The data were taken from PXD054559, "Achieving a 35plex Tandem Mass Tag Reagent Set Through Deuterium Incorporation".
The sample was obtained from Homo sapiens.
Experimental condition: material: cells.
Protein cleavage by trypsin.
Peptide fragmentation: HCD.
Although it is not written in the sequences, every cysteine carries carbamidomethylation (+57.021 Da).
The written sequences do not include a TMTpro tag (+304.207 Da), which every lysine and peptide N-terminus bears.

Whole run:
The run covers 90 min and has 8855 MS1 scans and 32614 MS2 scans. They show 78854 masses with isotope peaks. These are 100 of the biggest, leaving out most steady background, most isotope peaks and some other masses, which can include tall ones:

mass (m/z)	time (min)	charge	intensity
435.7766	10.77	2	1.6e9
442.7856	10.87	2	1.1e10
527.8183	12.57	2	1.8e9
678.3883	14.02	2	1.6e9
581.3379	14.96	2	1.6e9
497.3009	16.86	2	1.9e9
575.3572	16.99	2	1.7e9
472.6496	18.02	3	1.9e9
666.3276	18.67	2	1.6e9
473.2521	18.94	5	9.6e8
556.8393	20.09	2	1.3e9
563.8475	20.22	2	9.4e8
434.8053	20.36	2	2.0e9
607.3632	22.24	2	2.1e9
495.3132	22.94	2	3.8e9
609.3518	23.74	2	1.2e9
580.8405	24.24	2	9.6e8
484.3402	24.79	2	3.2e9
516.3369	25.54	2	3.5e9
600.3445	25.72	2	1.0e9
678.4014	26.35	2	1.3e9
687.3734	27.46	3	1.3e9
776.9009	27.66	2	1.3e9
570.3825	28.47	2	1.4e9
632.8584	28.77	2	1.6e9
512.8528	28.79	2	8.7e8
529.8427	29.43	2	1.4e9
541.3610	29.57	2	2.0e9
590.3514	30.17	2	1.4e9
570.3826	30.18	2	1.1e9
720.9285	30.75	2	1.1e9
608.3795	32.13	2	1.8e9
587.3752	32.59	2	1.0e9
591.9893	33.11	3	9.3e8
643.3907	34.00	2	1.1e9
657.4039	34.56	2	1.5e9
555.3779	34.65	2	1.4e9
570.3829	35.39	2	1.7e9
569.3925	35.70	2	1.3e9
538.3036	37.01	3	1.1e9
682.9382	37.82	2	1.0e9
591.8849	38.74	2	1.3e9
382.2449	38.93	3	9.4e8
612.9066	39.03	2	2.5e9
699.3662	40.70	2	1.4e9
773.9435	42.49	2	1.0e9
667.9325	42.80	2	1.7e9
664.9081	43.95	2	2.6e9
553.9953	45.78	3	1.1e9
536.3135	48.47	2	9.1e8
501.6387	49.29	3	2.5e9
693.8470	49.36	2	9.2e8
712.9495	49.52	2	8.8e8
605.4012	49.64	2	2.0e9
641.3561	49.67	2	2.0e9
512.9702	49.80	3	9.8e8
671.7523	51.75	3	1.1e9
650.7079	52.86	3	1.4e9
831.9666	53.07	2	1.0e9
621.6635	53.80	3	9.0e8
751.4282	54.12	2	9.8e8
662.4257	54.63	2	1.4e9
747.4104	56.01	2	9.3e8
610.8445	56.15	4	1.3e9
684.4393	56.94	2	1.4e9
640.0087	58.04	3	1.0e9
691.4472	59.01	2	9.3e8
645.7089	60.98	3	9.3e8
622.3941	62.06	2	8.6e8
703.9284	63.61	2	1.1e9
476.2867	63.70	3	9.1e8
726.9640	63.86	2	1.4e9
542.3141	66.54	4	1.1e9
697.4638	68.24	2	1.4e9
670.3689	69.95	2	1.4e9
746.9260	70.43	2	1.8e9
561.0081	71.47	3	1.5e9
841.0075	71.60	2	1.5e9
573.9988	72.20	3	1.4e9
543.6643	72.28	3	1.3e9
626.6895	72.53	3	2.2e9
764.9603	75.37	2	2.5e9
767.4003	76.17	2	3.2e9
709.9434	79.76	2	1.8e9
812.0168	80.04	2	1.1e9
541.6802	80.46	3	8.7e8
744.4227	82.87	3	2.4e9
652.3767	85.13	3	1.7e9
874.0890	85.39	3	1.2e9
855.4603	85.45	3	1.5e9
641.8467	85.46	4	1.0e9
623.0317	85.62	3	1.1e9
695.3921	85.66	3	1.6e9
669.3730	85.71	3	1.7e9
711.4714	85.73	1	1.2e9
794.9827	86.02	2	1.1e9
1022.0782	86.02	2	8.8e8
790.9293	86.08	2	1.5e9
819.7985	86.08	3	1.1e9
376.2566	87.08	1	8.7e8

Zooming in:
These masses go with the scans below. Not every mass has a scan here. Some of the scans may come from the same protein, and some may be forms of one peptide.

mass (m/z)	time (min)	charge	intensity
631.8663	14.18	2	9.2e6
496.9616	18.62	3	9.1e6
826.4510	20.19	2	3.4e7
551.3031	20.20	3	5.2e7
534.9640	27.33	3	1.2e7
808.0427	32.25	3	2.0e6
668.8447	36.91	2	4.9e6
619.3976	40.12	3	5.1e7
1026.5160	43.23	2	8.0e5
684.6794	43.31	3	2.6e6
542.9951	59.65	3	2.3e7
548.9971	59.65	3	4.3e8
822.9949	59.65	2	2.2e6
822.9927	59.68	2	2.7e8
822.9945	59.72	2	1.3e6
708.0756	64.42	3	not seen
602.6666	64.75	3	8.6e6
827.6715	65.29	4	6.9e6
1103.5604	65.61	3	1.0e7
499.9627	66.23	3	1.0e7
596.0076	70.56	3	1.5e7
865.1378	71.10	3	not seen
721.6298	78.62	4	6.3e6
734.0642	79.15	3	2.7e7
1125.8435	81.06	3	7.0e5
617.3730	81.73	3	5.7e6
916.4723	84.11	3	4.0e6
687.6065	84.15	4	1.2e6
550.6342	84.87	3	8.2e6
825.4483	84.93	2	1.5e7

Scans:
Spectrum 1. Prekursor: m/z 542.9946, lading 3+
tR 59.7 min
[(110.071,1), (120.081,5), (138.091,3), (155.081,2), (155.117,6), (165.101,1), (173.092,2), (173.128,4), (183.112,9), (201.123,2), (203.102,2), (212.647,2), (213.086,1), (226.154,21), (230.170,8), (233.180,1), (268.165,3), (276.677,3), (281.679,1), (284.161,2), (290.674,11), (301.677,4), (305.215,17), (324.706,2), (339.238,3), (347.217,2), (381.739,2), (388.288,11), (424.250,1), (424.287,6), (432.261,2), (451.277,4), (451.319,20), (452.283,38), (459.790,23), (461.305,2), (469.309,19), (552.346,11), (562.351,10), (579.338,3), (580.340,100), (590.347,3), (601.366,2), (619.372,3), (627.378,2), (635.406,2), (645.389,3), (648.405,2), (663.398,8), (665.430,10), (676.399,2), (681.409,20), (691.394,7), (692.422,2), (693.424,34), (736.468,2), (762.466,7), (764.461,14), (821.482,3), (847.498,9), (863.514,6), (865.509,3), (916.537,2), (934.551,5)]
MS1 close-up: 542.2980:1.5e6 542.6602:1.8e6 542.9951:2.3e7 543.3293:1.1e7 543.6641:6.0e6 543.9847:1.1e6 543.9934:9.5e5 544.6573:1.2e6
Marked peaks: 120.08 imm F, 155.08 internal AT-18, 173.09 internal AT, 173.13 internal TV-28, 183.11 internal TV-18, 201.12 internal TV, 213.09 internal TE[Dehydrated], 281.68 y_2^2, 305.22 cleaved tag, 381.74 y_4^2, 424.29 a_1, 432.26 y_5^2, 451.32 y_1, 452.28 b_1, 552.35 a_2, 562.35 y_2, 580.34 b_2, 645.39 y_3-18, 663.40 y_3, 665.43 a_3, 676.40 b_3-17, 693.42 b_3, 736.47 a_4, 762.47 y_4, 764.46 b_4, 847.50 b_5-18, 863.51 y_5, 865.51 b_5, 916.54 y_6-18, 934.55 y_6
Match: FQIATVTE[Dehydrated]K (0.70); else FQIATVT[Dehydrated]EK (0.15)
Same sequence; the site is what is uncertain.
Protein: Proteasome subunit beta type-4 (PSMB4, P28070)

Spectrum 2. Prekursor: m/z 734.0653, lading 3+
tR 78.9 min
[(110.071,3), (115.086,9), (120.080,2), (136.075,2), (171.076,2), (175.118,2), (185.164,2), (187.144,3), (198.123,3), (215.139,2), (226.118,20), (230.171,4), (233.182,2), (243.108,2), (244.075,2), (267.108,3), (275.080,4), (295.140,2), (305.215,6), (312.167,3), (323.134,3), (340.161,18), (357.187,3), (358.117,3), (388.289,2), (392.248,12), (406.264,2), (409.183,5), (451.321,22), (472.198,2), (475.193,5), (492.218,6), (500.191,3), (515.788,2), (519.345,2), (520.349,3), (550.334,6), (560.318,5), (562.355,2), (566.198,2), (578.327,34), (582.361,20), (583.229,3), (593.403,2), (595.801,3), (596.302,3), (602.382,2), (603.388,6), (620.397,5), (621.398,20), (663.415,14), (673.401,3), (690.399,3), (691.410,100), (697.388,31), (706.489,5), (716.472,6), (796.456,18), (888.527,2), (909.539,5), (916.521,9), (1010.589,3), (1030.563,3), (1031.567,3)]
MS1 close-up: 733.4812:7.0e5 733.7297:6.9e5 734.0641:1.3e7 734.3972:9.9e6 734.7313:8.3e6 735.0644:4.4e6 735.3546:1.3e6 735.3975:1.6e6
Marked peaks: 187.14 internal TL-28, 198.12 internal PQ-28, 215.14 internal TL, 226.12 internal PQ, 243.11 internal QN, 275.08 internal NC, 305.22 cleaved tag, 340.16 internal PQN, 392.25 b_1, 451.32 y_1, 500.19 internal PQNC, 550.33 a_2, 560.32 b_2-18, 578.33 b_2, 582.36 y_2, 663.42 a_3, 673.40 b_3-18, 691.41 b_3, 697.39 y_3, 796.46 y_4, 888.53 a_5, 909.54 y_5, 916.52 b_5, 1010.59 y_6, 1030.56 b_6, 1031.57 b_6 13C
Match: SWLPQNCTLVDMK (0.99)
Protein: Bifunctional phosphoribosylaminoimidazole carboxylase/phosphoribosylaminoimidazole succinocarboxamide synthetase (PAICS, P22234)

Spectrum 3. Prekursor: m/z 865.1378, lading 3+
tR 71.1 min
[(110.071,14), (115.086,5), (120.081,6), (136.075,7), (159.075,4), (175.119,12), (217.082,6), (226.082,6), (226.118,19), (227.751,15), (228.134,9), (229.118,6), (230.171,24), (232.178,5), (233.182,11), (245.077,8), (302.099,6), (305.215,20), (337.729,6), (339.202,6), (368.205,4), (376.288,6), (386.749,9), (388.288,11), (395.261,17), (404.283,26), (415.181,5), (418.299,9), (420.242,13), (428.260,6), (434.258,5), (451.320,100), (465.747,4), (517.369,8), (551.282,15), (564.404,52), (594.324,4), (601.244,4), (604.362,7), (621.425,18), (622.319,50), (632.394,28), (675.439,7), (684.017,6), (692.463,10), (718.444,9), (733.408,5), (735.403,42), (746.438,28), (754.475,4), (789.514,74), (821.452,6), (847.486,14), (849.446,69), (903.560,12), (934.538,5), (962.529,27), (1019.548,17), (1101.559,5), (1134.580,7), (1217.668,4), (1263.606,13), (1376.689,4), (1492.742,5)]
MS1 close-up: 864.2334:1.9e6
Marked peaks: 217.08 internal N[Deamidated]E-28, 226.12 internal PQ, 228.13 internal LN, 229.12 internal ID, 245.08 internal N[Deamidated]E, 302.10 internal GN[Deamidated]E, 305.22 cleaved tag, 339.20 internal PQI, 386.75 y_4-17^2, 395.26 y_4^2, 415.18 internal IGN[Deamidated]E, 420.24 b_1, 451.32 y_1, 551.28 b_2, 564.40 y_2, 594.32 a_3, 622.32 b_3, 675.44 y_3-17, 692.46 y_3, 735.40 b_4, 789.51 y_4, 821.45 a_5, 849.45 b_5, 903.56 y_5, 934.54 a_6, 962.53 b_6, 1019.55 b_7, 1134.58 b_8
Match: DMALNIGN[Deamidated]EIDAQNPQIK (0.65); else DMALNIGNEIDAQNPQIK as its M+1 isotope (0.25)
A deamidated peptide is hard to tell from a heavier isotope of the unmodified one.
Protein: Synaptosomal-associated protein 23 (SNAP23, O00161)

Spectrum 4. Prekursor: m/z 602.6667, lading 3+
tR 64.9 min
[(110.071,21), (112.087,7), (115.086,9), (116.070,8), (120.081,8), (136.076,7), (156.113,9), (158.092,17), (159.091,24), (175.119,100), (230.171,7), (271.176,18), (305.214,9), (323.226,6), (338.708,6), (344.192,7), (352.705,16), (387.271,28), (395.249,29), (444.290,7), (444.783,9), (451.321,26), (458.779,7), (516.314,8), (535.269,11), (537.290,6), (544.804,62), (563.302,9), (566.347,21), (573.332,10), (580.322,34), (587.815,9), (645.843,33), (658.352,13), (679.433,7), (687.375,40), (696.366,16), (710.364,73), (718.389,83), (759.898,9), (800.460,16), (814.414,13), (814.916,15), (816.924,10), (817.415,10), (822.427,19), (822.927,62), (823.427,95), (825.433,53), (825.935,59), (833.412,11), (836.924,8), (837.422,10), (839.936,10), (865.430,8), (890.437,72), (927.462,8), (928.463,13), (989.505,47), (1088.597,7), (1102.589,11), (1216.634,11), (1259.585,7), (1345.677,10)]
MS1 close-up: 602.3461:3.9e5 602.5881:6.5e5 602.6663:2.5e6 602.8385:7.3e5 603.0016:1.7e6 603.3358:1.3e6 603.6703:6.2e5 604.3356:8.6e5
Marked peaks: 112.09 imm R-17, 158.09 y_1-17, 175.12 y_1, 271.18 y_2-17, 305.21 cleaved tag, 344.19 b_3-17^2, 352.71 b_3^2, 387.27 y_3, 458.78 b_5^2, 516.31 y_4, 544.80 b_7^2, 573.33 b_2-17, 580.32 b_8^2, 645.84 b_9^2, 687.38 b_3-17, 710.36 b_10^2, 718.39 y_6, 759.90 b_11^2, 800.46 b_4-17, 833.41 y_7, 890.44 y_8, 989.51 y_9, 1088.60 b_7, 1102.59 y_10, 1216.63 y_11, 1345.68 y_12
Match: RENIVGDAMEVLR (0.99)
Protein: Probable E3 ubiquitin-protein ligase HERC4 (HERC4, Q5GLZ8)

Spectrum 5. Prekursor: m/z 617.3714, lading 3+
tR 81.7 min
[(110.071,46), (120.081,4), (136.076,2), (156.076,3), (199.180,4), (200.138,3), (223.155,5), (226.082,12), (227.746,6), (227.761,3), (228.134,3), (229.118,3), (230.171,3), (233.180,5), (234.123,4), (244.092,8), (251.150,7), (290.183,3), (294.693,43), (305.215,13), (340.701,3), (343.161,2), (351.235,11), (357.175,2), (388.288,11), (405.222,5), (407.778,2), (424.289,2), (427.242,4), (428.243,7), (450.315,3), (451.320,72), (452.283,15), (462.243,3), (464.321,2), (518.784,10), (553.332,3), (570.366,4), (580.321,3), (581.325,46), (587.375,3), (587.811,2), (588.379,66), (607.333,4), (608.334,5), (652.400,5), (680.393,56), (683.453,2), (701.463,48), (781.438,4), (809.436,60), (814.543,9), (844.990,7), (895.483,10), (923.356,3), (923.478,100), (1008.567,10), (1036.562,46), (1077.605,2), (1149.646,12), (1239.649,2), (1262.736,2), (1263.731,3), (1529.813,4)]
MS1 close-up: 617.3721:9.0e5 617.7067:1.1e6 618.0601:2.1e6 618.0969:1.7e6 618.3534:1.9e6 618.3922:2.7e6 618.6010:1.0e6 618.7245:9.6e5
Marked peaks: 110.07 imm H, 120.08 imm F, 200.14 internal NL-28, 223.16 internal LH-28, 226.08 internal EN-18, 228.13 internal NL, 229.12 internal EV, 244.09 internal EN, 251.15 internal LH, 294.69 y_2^2, 305.22 cleaved tag, 343.16 internal VEN, 351.24 y_3^2, 357.18 internal ENL, 407.78 y_4^2, 424.29 a_1, 451.32 y_1, 452.28 b_1, 464.32 y_5^2, 553.33 a_2, 570.37 y_2-18, 581.33 b_2, 588.38 y_2, 652.40 a_3, 680.39 b_3, 683.45 y_3-18, 701.46 y_3, 781.44 a_4, 809.44 b_4, 814.54 y_4, 895.48 a_5, 923.48 b_5, 1008.57 a_6, 1036.56 b_6, 1149.65 b_7, 1262.74 b_8, 1263.73 b_8 13C
Match: FEVENLILHK (0.99)
Protein: Urokinase-type plasminogen activator (PLAU, P00749)

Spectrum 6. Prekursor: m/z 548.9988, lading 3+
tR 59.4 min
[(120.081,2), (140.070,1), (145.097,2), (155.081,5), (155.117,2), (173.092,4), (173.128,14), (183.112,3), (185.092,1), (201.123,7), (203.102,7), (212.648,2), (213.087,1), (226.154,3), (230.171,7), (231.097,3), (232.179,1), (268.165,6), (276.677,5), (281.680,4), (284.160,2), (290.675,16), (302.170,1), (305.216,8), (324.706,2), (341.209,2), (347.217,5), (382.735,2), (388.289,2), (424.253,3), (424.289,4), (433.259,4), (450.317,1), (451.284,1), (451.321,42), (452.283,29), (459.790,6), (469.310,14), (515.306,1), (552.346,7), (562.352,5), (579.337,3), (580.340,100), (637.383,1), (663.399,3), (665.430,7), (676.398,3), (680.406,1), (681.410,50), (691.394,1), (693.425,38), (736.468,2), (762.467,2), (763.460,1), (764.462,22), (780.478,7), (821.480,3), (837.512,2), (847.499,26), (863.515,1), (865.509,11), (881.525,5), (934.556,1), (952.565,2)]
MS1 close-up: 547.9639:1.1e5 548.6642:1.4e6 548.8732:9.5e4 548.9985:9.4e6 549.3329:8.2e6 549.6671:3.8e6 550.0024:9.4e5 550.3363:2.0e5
Marked peaks: 120.08 imm F, 145.10 internal AT-28, 155.08 internal AT-18, 173.09 internal AT, 173.13 internal TV-28, 183.11 internal TV-18, 201.12 internal TV, 203.10 internal TE-28, 213.09 internal TE-18, 231.10 internal TE, 281.68 y_2-18^2, 284.16 internal TVT-18, 302.17 internal TVT, 305.22 cleaved tag, 341.21 y_3^2, 424.29 a_1, 451.32 y_1, 452.28 b_1, 552.35 a_2, 562.35 y_2-18, 580.34 b_2, 663.40 y_3-18, 665.43 a_3, 676.40 b_3-17, 681.41 y_3, 693.43 b_3, 736.47 a_4, 762.47 y_4-18, 764.46 b_4, 780.48 y_4, 837.51 a_5, 847.50 b_5-18, 863.52 y_5-18, 865.51 b_5, 881.53 y_5, 934.56 y_6-18, 952.57 y_6
Match: FQIATVTEK (0.99)
Protein: Proteasome subunit beta type-4 (PSMB4, P28070)

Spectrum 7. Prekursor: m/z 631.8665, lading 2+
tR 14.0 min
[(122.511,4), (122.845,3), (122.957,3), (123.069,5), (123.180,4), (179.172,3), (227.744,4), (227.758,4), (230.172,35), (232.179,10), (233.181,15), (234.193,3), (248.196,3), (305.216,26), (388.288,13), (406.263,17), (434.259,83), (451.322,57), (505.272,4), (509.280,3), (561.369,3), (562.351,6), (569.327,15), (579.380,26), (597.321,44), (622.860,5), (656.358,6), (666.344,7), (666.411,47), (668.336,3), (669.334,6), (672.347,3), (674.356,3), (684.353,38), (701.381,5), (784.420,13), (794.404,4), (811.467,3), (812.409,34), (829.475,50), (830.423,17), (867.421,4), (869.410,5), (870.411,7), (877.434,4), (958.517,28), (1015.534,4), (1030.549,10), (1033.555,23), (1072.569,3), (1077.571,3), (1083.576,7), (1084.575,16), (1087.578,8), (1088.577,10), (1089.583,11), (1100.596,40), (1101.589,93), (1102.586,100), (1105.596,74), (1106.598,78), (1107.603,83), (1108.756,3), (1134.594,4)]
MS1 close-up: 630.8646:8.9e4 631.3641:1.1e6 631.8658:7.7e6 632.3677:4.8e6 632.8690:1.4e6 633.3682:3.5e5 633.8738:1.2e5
Marked peaks: none
Match: unassigned

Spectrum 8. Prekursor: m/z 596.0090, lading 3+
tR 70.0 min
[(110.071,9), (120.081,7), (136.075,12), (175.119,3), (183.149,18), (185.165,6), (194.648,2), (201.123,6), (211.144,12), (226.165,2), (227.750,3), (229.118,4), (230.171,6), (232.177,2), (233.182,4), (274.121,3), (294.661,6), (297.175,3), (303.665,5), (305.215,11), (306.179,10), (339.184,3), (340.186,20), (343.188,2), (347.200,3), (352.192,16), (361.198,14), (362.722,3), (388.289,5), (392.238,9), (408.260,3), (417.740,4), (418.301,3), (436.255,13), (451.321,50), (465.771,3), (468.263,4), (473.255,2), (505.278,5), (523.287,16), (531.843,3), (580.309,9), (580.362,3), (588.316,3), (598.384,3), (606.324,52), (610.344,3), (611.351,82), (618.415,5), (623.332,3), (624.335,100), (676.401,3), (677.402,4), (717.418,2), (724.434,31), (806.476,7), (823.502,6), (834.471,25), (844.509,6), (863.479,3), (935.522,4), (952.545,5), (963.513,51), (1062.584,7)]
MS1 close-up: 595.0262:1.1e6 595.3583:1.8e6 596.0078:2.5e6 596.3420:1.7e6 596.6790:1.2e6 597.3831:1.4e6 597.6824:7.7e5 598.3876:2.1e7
Marked peaks: 183.15 internal PI-28, 201.12 internal EV-28, 211.14 internal PI, 226.17 y_1^2, 229.12 internal EV, 274.12 internal LC, 305.22 cleaved tag, 306.18 y_2^2, 340.19 internal PIE, 362.72 y_3^2, 408.26 a_1, 436.26 b_1, 451.32 y_1, 468.26 y_5-17^2, 505.28 b_2-18, 523.29 b_2, 606.32 b_3-18, 611.35 y_2, 624.34 b_3, 724.43 y_3, 806.48 y_4-17, 823.50 y_4, 834.47 b_5, 935.52 y_5-17, 952.55 y_5, 963.51 b_6, 1062.58 b_7
Match: MSTPIEVLCK (0.99)
Protein: Casein kinase I isoform delta (CSNK1D, P48730) (or a close relative)

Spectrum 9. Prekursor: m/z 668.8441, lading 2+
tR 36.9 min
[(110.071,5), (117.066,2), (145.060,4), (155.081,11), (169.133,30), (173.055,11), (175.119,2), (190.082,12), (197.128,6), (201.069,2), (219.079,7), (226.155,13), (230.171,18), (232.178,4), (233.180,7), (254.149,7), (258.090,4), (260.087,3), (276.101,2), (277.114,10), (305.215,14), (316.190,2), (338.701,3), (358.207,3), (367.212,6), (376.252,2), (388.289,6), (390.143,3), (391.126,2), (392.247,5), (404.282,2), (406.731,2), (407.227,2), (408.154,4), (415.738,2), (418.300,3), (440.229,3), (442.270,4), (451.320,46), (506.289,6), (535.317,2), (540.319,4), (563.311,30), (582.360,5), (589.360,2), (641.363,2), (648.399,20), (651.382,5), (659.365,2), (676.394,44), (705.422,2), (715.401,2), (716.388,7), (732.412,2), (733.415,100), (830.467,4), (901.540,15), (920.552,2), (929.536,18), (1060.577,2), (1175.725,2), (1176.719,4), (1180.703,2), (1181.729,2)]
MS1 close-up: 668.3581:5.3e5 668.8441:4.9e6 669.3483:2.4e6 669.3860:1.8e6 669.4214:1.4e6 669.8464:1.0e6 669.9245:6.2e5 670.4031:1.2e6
Marked peaks: 117.07 internal SG-28, 145.06 internal SG, 155.08 internal GP, 169.13 internal PV-28, 173.06 y_2-17, 190.08 y_2, 197.13 internal PV, 201.07 internal MS-18, 219.08 internal MS, 254.15 internal GPV, 258.09 internal MSG-18, 260.09 y_3-17, 276.10 internal MSG, 277.11 y_3, 305.22 cleaved tag, 390.14 y_4-18, 391.13 y_4-17, 392.25 b_1, 408.15 y_4, 506.29 b_2, 535.32 a_3, 563.31 b_3, 648.40 a_4, 659.37 b_4-17, 676.39 b_4, 705.42 a_5, 715.40 b_5-18, 716.39 b_5-17, 733.42 b_5, 830.47 b_6, 901.54 a_7, 929.54 b_7, 1060.58 b_8
Match: SNGLGPVMSGN (0.99)
Protein: Bifunctional phosphoribosylaminoimidazole carboxylase/phosphoribosylaminoimidazole succinocarboxamide synthetase (PAICS, P22234)

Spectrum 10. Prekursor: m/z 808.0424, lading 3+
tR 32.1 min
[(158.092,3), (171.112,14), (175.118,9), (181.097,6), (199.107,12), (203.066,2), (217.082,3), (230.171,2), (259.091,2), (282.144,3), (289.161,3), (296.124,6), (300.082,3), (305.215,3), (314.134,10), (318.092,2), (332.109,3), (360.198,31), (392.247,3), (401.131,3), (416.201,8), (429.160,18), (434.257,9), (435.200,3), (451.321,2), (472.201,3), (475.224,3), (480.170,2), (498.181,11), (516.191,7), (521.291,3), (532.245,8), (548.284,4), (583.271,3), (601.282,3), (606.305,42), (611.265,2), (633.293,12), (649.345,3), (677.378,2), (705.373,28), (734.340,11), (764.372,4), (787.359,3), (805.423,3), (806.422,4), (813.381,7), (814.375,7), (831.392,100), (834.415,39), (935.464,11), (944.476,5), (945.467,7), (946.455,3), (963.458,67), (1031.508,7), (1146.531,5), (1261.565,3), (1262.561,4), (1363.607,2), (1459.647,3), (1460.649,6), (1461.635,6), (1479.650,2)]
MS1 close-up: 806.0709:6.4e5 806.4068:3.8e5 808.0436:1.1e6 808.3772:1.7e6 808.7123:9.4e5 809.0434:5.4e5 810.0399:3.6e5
Marked peaks: 158.09 y_1-17, 171.11 internal PT-28, 175.12 y_1, 181.10 internal PT-18, 199.11 internal PT, 203.07 internal DS, 217.08 internal TD, 259.09 internal EE, 289.16 y_3, 296.12 internal PTD-18, 300.08 internal DDS-18, 305.22 cleaved tag, 314.13 internal PTD, 318.09 internal DDS, 332.11 internal TDD, 360.20 y_4, 416.20 y_9^2, 429.16 internal PTDD, 434.26 b_1, 472.20 internal PTTGD, 475.22 y_5, 516.19 internal PTDDS, 532.25 y_6, 606.31 b_3, 633.29 y_7, 677.38 a_4, 705.37 b_4, 734.34 y_8, 806.42 a_5, 813.38 y_9-18, 831.39 y_9, 834.42 b_5, 935.46 a_6, 944.48 y_10, 963.46 b_6, 1031.51 y_11, 1146.53 y_12, 1261.57 y_13, 1262.56 y_13 13C
Match: EGDVEEPTDDSLPTTGDAGGR (0.99)
Protein: General transcription factor 3C polypeptide 4 (GTF3C4, Q9UKN8)

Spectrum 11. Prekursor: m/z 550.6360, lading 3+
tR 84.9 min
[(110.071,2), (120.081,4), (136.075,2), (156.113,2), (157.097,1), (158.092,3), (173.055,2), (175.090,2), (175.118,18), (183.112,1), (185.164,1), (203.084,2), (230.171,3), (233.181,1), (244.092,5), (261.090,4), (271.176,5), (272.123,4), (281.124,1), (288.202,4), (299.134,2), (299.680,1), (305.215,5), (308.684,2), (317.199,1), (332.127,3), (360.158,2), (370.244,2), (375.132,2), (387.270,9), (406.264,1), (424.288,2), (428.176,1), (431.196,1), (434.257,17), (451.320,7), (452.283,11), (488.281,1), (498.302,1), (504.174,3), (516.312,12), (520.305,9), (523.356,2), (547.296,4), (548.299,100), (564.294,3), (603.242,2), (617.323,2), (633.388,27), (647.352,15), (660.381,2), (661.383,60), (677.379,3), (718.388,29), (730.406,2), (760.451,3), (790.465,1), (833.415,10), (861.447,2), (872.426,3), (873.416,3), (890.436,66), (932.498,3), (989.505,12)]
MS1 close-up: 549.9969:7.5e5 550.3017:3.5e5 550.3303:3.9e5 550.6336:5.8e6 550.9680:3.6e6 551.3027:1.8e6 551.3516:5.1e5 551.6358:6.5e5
Relative to scan 4, the neutral mass is about 156.09 Da lighter. Recurring here: scan 4's y_1, y_3, y_4, y_6, y_7, y_8 and y_9. Shifted by that mass: that scan's b_7 to 932.50 (b_6 here).
Marked peaks: 157.10 internal VG, 158.09 y_1-17, 173.06 internal GD, 175.09 internal AM-28, 175.12 y_1, 203.08 internal AM, 244.09 internal GDA, 261.09 internal ME, 271.18 y_2-17, 272.12 internal VGD, 288.20 y_2, 305.22 cleaved tag, 332.13 internal AME, 360.16 internal MEV, 370.24 y_3-17, 375.13 internal GDAM, 387.27 y_3, 406.26 a_1, 431.20 internal AMEV, 434.26 b_1, 498.30 y_4-18, 516.31 y_4, 520.31 a_2, 548.30 b_2, 633.39 a_3, 647.35 y_5, 661.38 b_3, 718.39 y_6, 760.45 b_4, 833.42 y_7, 872.43 y_8-18, 873.42 y_8-17, 890.44 y_8, 932.50 b_6, 989.51 y_9
Match: ENIVGDAMEVLR (0.90)
Protein: Probable E3 ubiquitin-protein ligase HERC4 (HERC4, Q5GLZ8)

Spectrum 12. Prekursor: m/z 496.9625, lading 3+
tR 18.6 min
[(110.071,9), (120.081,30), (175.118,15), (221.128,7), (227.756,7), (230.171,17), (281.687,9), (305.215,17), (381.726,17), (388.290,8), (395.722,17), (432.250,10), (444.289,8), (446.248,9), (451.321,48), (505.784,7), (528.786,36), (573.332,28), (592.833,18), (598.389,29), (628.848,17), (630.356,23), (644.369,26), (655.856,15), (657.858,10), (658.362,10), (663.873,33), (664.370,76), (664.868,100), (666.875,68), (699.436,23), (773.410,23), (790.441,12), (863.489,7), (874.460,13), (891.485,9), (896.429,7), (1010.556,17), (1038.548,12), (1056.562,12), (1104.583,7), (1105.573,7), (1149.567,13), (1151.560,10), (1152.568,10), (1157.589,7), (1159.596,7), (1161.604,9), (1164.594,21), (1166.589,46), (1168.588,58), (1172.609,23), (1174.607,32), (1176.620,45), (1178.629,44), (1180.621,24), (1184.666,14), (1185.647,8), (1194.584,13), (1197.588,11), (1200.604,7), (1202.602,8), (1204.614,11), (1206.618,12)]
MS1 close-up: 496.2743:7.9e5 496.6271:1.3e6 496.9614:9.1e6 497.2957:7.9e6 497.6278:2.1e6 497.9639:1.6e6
Marked peaks: 120.08 imm F, 305.22 cleaved tag, 395.72 b_4^2, 446.25 b_5^2, 451.32 y_1, 573.33 b_2-17, 598.39 y_2, 644.37 b_3-17, 699.44 y_3, 773.41 b_4-17, 790.44 b_4, 863.49 a_5, 874.46 b_5-17, 891.49 b_5, 1010.56 y_6-18, 1038.55 b_6
Match: REAETFK (0.90)
Protein: DnaJ homolog subfamily C member 7 (DNAJC7, Q99615)

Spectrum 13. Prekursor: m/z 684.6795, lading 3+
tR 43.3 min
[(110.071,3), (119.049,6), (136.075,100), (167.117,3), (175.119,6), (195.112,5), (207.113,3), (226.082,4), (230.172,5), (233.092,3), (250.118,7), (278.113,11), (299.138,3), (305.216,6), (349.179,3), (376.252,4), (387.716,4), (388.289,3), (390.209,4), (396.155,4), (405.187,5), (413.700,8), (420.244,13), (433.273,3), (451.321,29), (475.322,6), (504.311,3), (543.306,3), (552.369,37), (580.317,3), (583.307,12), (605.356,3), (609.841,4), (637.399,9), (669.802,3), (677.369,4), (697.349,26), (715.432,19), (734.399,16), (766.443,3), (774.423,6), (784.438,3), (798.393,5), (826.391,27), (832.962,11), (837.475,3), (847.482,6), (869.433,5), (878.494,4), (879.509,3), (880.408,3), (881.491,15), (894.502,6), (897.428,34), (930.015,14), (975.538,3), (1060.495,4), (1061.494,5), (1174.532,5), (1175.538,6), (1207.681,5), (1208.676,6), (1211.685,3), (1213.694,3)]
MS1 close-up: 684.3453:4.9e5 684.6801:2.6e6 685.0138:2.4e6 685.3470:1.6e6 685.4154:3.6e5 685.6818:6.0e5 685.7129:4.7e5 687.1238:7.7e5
Marked peaks: 136.08 imm Y, 250.12 internal YN-28, 278.11 internal YN, 305.22 cleaved tag, 420.24 b_1, 451.32 y_1, 552.37 y_2, 583.31 b_2, 697.35 b_3, 715.43 y_3, 798.39 a_4, 826.39 b_4, 869.43 a_5, 878.49 y_4, 880.41 b_5-17, 897.43 b_5, 1060.50 b_6, 1061.49 b_6 13C, 1174.53 b_7, 1175.54 b_7 13C
Match: DYNEAYNYYTK (0.99)
Protein: DnaJ homolog subfamily C member 7 (DNAJC7, Q99615)
Further peaks fit a co-eluting peptide: QATELQNQAEWK, 3+, precursor 685.38. Ions: 504.31 b_2, 605.36 b_3, 637.40 y_2, 734.40 b_4, 766.44 y_3, 837.48 y_4, 847.48 b_5, 975.54 b_6

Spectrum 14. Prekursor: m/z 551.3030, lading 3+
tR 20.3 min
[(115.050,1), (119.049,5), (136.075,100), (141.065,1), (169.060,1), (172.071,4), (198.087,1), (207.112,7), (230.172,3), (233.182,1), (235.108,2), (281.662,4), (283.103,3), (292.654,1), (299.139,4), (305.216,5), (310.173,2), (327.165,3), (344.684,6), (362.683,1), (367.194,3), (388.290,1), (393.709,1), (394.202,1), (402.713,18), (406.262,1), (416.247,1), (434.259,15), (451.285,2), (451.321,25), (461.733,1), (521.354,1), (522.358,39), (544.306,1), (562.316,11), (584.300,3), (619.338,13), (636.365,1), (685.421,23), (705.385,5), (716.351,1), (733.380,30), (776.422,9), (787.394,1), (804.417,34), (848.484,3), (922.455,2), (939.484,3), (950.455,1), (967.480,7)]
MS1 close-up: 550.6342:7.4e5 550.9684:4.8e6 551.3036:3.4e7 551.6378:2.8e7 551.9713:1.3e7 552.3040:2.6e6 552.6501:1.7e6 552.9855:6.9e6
Marked peaks: 136.08 imm Y, 172.07 internal GN, 207.11 internal AY-28, 235.11 internal AY, 305.22 cleaved tag, 406.26 a_1, 434.26 b_1, 451.32 y_1, 522.36 y_2, 544.31 b_2-18, 562.32 b_2, 619.34 b_3, 685.42 y_3, 705.39 a_4, 716.35 b_4-17, 733.38 b_4, 776.42 a_5, 787.39 b_5-17, 804.42 b_5, 848.48 y_4, 939.48 a_6, 950.46 b_6-17, 967.48 b_6
Match: EQGNAYYAK (0.99)
Protein: DnaJ homolog subfamily C member 7 (DNAJC7, Q99615)

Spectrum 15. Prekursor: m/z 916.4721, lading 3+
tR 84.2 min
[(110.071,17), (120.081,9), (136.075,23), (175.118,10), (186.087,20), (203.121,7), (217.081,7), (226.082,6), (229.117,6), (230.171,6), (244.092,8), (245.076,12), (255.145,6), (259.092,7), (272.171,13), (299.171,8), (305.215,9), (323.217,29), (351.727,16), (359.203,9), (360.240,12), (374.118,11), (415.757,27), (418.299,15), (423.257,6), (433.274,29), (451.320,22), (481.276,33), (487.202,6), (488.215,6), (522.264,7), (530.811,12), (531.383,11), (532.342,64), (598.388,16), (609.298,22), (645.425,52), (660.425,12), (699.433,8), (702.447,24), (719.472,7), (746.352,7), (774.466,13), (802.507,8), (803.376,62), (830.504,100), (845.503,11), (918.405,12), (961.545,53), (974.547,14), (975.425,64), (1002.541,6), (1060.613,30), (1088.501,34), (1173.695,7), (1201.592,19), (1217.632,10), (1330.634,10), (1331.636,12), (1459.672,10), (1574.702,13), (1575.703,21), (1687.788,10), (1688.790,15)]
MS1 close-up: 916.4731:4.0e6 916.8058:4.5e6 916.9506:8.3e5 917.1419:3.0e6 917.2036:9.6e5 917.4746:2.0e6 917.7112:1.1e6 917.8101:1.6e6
Marked peaks: 110.07 imm H, 136.08 imm Y, 175.12 y_1, 186.09 internal GQ, 217.08 internal DE-28, 229.12 internal ID, 245.08 internal DE, 255.15 y_2-17, 259.09 internal EE, 272.17 y_2, 299.17 internal LGQ, 305.22 cleaved tag, 359.20 y_3, 374.12 internal DEE, 433.27 b_1, 487.20 internal IDEE, 488.22 y_9^2, 522.26 y_4, 532.34 b_2, 609.30 y_5, 645.43 b_3, 702.45 b_4, 746.35 y_6, 802.51 a_5, 803.38 y_7, 830.50 b_5, 918.41 y_8, 961.55 b_6, 975.43 y_9, 1060.61 b_7, 1088.50 y_10, 1173.70 b_8, 1201.59 y_11, 1330.63 y_12, 1331.64 y_12 13C, 1459.67 y_13, 1574.70 y_14, 1575.70 y_14 13C, 1687.79 y_15, 1688.79 y_15 13C
Match: QVLGQMVIDEELLGDGHSYSPR (0.99)
Protein: Proteasome subunit beta type-4 (PSMB4, P28070)

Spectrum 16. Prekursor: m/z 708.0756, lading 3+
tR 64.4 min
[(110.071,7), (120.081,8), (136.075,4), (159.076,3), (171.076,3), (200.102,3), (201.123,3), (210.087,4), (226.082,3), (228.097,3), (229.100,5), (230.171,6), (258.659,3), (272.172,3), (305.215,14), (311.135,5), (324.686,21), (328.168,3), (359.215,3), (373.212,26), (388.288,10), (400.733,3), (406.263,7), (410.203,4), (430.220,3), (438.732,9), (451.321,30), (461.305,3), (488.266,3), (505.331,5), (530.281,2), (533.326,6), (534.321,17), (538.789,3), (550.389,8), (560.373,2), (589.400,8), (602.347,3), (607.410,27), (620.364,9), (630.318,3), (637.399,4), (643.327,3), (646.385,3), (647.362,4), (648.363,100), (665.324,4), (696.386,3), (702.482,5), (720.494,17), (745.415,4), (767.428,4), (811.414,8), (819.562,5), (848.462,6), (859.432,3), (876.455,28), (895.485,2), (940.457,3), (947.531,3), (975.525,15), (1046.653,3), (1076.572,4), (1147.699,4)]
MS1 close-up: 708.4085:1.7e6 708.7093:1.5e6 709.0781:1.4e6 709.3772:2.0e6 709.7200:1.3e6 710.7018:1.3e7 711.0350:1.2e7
Marked peaks: 159.08 internal TG, 171.08 internal T[Dehydrated]S, 201.12 internal VT, 210.09 internal GT[Dehydrated]S-18, 228.10 internal GT[Dehydrated]S, 229.10 internal PM, 305.22 cleaved tag, 328.17 internal PMV, 406.26 b_1, 451.32 y_1, 534.32 b_2, 550.39 y_2, 589.40 y_3-18, 607.41 y_3, 620.36 a_3, 648.36 b_3, 702.48 y_4-18, 720.49 y_4, 745.42 b_4, 819.56 y_5, 848.46 a_5, 859.43 b_5-17, 876.46 b_5, 947.53 a_6, 975.53 b_6, 1046.65 y_8, 1076.57 b_7, 1147.70 y_9
Match: TQNPMVTGT[Dehydrated]SVLGVK (0.55); else TQNPMVTGTS[Dehydrated]VLGVK (0.30)
Same sequence; the site is what is uncertain.
Protein: Proteasome subunit beta type-4 (PSMB4, P28070)

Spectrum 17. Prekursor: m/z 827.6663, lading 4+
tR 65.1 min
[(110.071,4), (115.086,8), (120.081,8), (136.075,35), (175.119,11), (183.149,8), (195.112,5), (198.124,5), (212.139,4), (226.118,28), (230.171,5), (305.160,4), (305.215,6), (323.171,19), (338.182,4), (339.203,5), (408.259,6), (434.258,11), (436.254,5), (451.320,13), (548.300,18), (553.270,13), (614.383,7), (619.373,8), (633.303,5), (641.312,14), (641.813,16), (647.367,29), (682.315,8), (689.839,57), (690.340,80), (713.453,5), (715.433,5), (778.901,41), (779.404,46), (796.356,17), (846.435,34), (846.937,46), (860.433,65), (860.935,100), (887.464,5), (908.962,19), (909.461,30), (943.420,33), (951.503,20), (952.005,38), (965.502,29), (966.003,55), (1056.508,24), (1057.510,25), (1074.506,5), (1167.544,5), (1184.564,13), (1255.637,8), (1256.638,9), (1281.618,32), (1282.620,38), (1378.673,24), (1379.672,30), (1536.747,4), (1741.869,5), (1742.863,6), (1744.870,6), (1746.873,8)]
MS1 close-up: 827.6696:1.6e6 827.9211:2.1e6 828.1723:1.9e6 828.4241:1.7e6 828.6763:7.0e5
Marked peaks: 120.08 imm F, 136.08 imm Y, 175.12 y_1, 195.11 internal PP, 198.12 internal PQ-28, 226.12 internal PQ, 305.22 cleaved tag, 323.17 internal PPQ, 338.18 y_2, 339.20 internal PQI, 434.26 b_1, 436.25 internal LPPQ, 548.30 b_2, 553.27 y_4, 619.37 a_3, 641.31 y_10^2, 641.81 y_10^2 13C, 647.37 b_3, 682.32 y_5, 689.84 y_11^2, 690.34 y_11^2 13C, 778.90 b_12^2, 779.40 b_12^2 13C, 796.36 y_6, 860.43 b_13^2, 860.94 b_13^2 13C, 908.96 b_14^2, 909.46 b_14^2 13C, 943.42 y_7, 965.50 b_15^2, 966.00 b_15^2 13C, 1056.51 y_8, 1057.51 b_7-17, 1167.54 y_9-17, 1184.56 y_9, 1281.62 y_10, 1282.62 y_22^2, 1378.67 y_11, 1379.67 y_11 13C
Match: ENVPENSRPATGYPLPPQIFNESQYR (0.90)
Protein: Adapter SH3BGRL (SH3BGRL, O75368)

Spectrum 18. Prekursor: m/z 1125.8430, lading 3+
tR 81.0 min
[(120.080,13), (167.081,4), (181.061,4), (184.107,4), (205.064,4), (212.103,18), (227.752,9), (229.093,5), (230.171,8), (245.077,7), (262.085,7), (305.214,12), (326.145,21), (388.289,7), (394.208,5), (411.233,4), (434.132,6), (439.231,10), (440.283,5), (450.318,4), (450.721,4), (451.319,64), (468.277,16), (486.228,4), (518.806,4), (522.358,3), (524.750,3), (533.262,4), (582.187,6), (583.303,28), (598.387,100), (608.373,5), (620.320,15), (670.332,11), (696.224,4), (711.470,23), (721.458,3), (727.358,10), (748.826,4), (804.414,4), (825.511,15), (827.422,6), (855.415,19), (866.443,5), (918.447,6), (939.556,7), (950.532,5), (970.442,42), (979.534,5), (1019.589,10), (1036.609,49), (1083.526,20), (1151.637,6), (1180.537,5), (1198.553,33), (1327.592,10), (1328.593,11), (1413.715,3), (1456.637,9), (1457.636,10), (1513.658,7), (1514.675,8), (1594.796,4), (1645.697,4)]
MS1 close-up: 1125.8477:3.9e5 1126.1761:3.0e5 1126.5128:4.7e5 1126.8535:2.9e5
Marked peaks: 120.08 imm F, 184.11 internal PN-28, 205.06 internal M[Oxidation]G, 212.10 internal PN, 229.09 internal NN, 245.08 internal DE, 262.09 internal NM[Oxidation], 305.21 cleaved tag, 326.15 internal PNN, 434.13 internal NM[Oxidation]GD, 439.23 internal PNNI, 440.28 a_1, 451.32 y_1, 468.28 b_1, 518.81 y_6^2, 583.30 b_2, 598.39 y_2, 670.33 b_3, 711.47 y_3, 727.36 b_4, 825.51 y_4, 827.42 a_5, 855.42 b_5, 939.56 y_5, 970.44 b_6, 1019.59 y_6-17, 1036.61 y_6, 1083.53 b_7, 1151.64 y_7, 1180.54 b_8-18, 1198.55 b_8, 1327.59 b_9, 1328.59 b_9 13C, 1456.64 b_10, 1457.64 b_10 13C, 1513.66 b_11
Match: YDSGQDLDEEGMNM[Oxidation]GDFDPNNIFK (0.55); else YDSGQDLDEEGM[Oxidation]NMGDFDPNNIFK (0.40)
Same sequence; the site is what is uncertain.
Protein: DnaJ homolog subfamily C member 7 (DNAJC7, Q99615)

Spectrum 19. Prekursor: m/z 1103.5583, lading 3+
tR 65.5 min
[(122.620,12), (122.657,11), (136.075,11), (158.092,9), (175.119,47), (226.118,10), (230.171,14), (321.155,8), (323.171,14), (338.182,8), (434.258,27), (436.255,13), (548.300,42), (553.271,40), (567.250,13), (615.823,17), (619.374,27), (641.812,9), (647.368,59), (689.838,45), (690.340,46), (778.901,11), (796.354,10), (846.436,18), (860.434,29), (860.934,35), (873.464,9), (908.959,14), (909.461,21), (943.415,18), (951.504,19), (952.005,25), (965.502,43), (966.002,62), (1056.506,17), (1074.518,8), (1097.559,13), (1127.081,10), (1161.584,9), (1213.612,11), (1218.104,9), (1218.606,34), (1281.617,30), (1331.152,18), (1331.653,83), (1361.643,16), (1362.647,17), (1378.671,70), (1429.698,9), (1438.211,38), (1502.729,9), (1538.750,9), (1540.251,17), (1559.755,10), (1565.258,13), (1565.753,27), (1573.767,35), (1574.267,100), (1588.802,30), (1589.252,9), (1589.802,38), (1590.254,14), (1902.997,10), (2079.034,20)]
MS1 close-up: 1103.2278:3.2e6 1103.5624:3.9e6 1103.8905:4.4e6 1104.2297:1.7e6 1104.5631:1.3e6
Marked peaks: 136.08 imm Y, 158.09 y_1-17, 175.12 y_1, 226.12 internal PQ, 321.16 y_2-17, 323.17 internal PPQ, 338.18 y_2, 434.26 b_1, 436.26 internal LPPQ, 548.30 b_2, 553.27 y_4, 615.82 b_8^2, 619.37 a_3, 647.37 b_3, 689.84 y_11^2, 690.34 y_11^2 13C, 778.90 b_12^2, 796.35 y_6, 860.43 b_13^2, 860.93 b_13^2 13C, 873.46 b_5, 908.96 b_14^2, 909.46 b_14^2 13C, 943.42 y_7, 965.50 b_15^2, 966.00 b_15^2 13C, 1056.51 y_8, 1097.56 precursor-17^3, 1213.61 b_8-17, 1218.10 y_21^2, 1218.61 y_21^2 13C, 1281.62 y_10, 1331.15 y_23^2, 1331.65 y_23^2 13C, 1361.64 y_11-17, 1362.65 y_11-17 13C, 1378.67 y_11, 1588.80 y_13, 1589.80 y_13 13C
Match: ENVPENSRPATGYPLPPQIFNESQYR as its M+1 isotope (0.85); else anything else (0.15)
Protein: Adapter SH3BGRL (SH3BGRL, O75368)

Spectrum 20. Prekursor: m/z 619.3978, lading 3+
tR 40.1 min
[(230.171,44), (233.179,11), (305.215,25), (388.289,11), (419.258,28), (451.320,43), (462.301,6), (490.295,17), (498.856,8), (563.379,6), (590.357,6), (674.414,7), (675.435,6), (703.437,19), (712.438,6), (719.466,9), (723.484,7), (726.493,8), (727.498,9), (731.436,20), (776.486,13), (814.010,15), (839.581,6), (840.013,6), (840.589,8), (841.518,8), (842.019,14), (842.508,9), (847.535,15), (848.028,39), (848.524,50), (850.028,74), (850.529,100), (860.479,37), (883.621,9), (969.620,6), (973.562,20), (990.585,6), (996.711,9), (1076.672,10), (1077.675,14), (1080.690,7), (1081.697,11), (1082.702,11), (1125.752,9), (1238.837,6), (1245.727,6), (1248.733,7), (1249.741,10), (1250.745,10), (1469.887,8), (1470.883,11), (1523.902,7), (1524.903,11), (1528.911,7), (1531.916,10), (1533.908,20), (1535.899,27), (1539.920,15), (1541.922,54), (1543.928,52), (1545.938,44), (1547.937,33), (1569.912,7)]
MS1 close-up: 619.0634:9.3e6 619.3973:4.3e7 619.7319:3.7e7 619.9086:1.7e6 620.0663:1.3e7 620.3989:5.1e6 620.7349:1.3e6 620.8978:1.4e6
Marked peaks: 305.22 cleaved tag, 419.26 b_1, 451.32 y_1, 462.30 a_2, 490.30 b_2, 498.86 y_3^2, 563.38 y_4^2, 590.36 a_3, 675.44 y_6-17^2, 703.44 b_7^2, 719.47 y_7^2, 731.44 b_4, 860.48 b_5, 883.62 y_2, 973.56 b_6, 996.71 y_3, 1125.75 y_4, 1238.84 y_5
Match: NAQLELKK (0.99)
Protein: DnaJ homolog subfamily C member 7 (DNAJC7, Q99615)

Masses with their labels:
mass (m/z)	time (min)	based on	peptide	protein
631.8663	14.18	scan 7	unassigned	-
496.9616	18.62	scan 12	REAETFK	DNAJC7
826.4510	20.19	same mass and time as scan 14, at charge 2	EQGNAYYAK	DNAJC7
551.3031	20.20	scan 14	EQGNAYYAK	DNAJC7
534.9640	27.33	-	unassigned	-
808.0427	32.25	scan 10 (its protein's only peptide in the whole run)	EGDVEEPTDDSLPTTGDAGGR	GTF3C4 (rests on one peptide)
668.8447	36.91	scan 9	SNGLGPVMSGN	PAICS
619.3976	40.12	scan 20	NAQLELKK	DNAJC7
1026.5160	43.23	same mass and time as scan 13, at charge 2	DYNEAYNYYTK	DNAJC7
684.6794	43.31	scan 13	DYNEAYNYYTK	DNAJC7
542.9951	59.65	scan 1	FQIATVTE[Dehydrated]K (site uncertain)	PSMB4
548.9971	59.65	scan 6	FQIATVTEK	PSMB4
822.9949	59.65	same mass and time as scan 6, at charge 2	FQIATVTEK	PSMB4
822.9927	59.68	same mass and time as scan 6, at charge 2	FQIATVTEK	PSMB4
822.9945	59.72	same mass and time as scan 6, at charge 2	FQIATVTEK	PSMB4
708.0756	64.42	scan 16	TQNPMVTGT[Dehydrated]SVLGVK (site uncertain)	PSMB4
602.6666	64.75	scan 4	RENIVGDAMEVLR	HERC4
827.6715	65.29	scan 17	ENVPENSRPATGYPLPPQIFNESQYR	SH3BGRL
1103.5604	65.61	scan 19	ENVPENSRPATGYPLPPQIFNESQYR as its M+1 isotope	SH3BGRL
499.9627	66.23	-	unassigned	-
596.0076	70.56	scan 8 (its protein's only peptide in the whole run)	MSTPIEVLCK	CSNK1D (or a close relative) (rests on one peptide)
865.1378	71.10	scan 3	DMALNIGN[Deamidated]EIDAQNPQIK (uncertain)	SNAP23
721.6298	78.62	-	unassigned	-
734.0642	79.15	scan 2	SWLPQNCTLVDMK	PAICS
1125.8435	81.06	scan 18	YDSGQDLDEEGMNM[Oxidation]GDFDPNNIFK (site uncertain)	DNAJC7
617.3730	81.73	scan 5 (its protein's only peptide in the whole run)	FEVENLILHK	PLAU (rests on one peptide)
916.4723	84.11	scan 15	QVLGQMVIDEELLGDGHSYSPR	PSMB4
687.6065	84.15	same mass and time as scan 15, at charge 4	QVLGQMVIDEELLGDGHSYSPR	PSMB4
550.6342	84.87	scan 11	ENIVGDAMEVLR	HERC4
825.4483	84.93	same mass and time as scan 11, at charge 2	ENIVGDAMEVLR	HERC4

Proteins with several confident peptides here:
- Scans 1, 6, 15 and 16: 3 peptides of Proteasome subunit beta type-4 (PSMB4, P28070). These scans cover residues 46-60, 110-131 and 232-240 of its 264 residues.
- Scans 2 and 9: 2 peptides of Bifunctional phosphoribosylaminoimidazole carboxylase/phosphoribosylaminoimidazole succinocarboxamide synthetase (PAICS, P22234). These scans cover residues 179-191 and 332-342 of its 425 residues.
- Scans 4 and 11: 2 peptides of Probable E3 ubiquitin-protein ligase HERC4 (HERC4, Q5GLZ8). These scans cover residues 715-727 of its 1057 residues.
- Scans 12, 13, 14, 18 and 20: 5 peptides of DnaJ homolog subfamily C member 7 (DNAJC7, Q99615). These scans cover residues 26-41, 43-53, 369-376 and 447-470 of its 494 residues.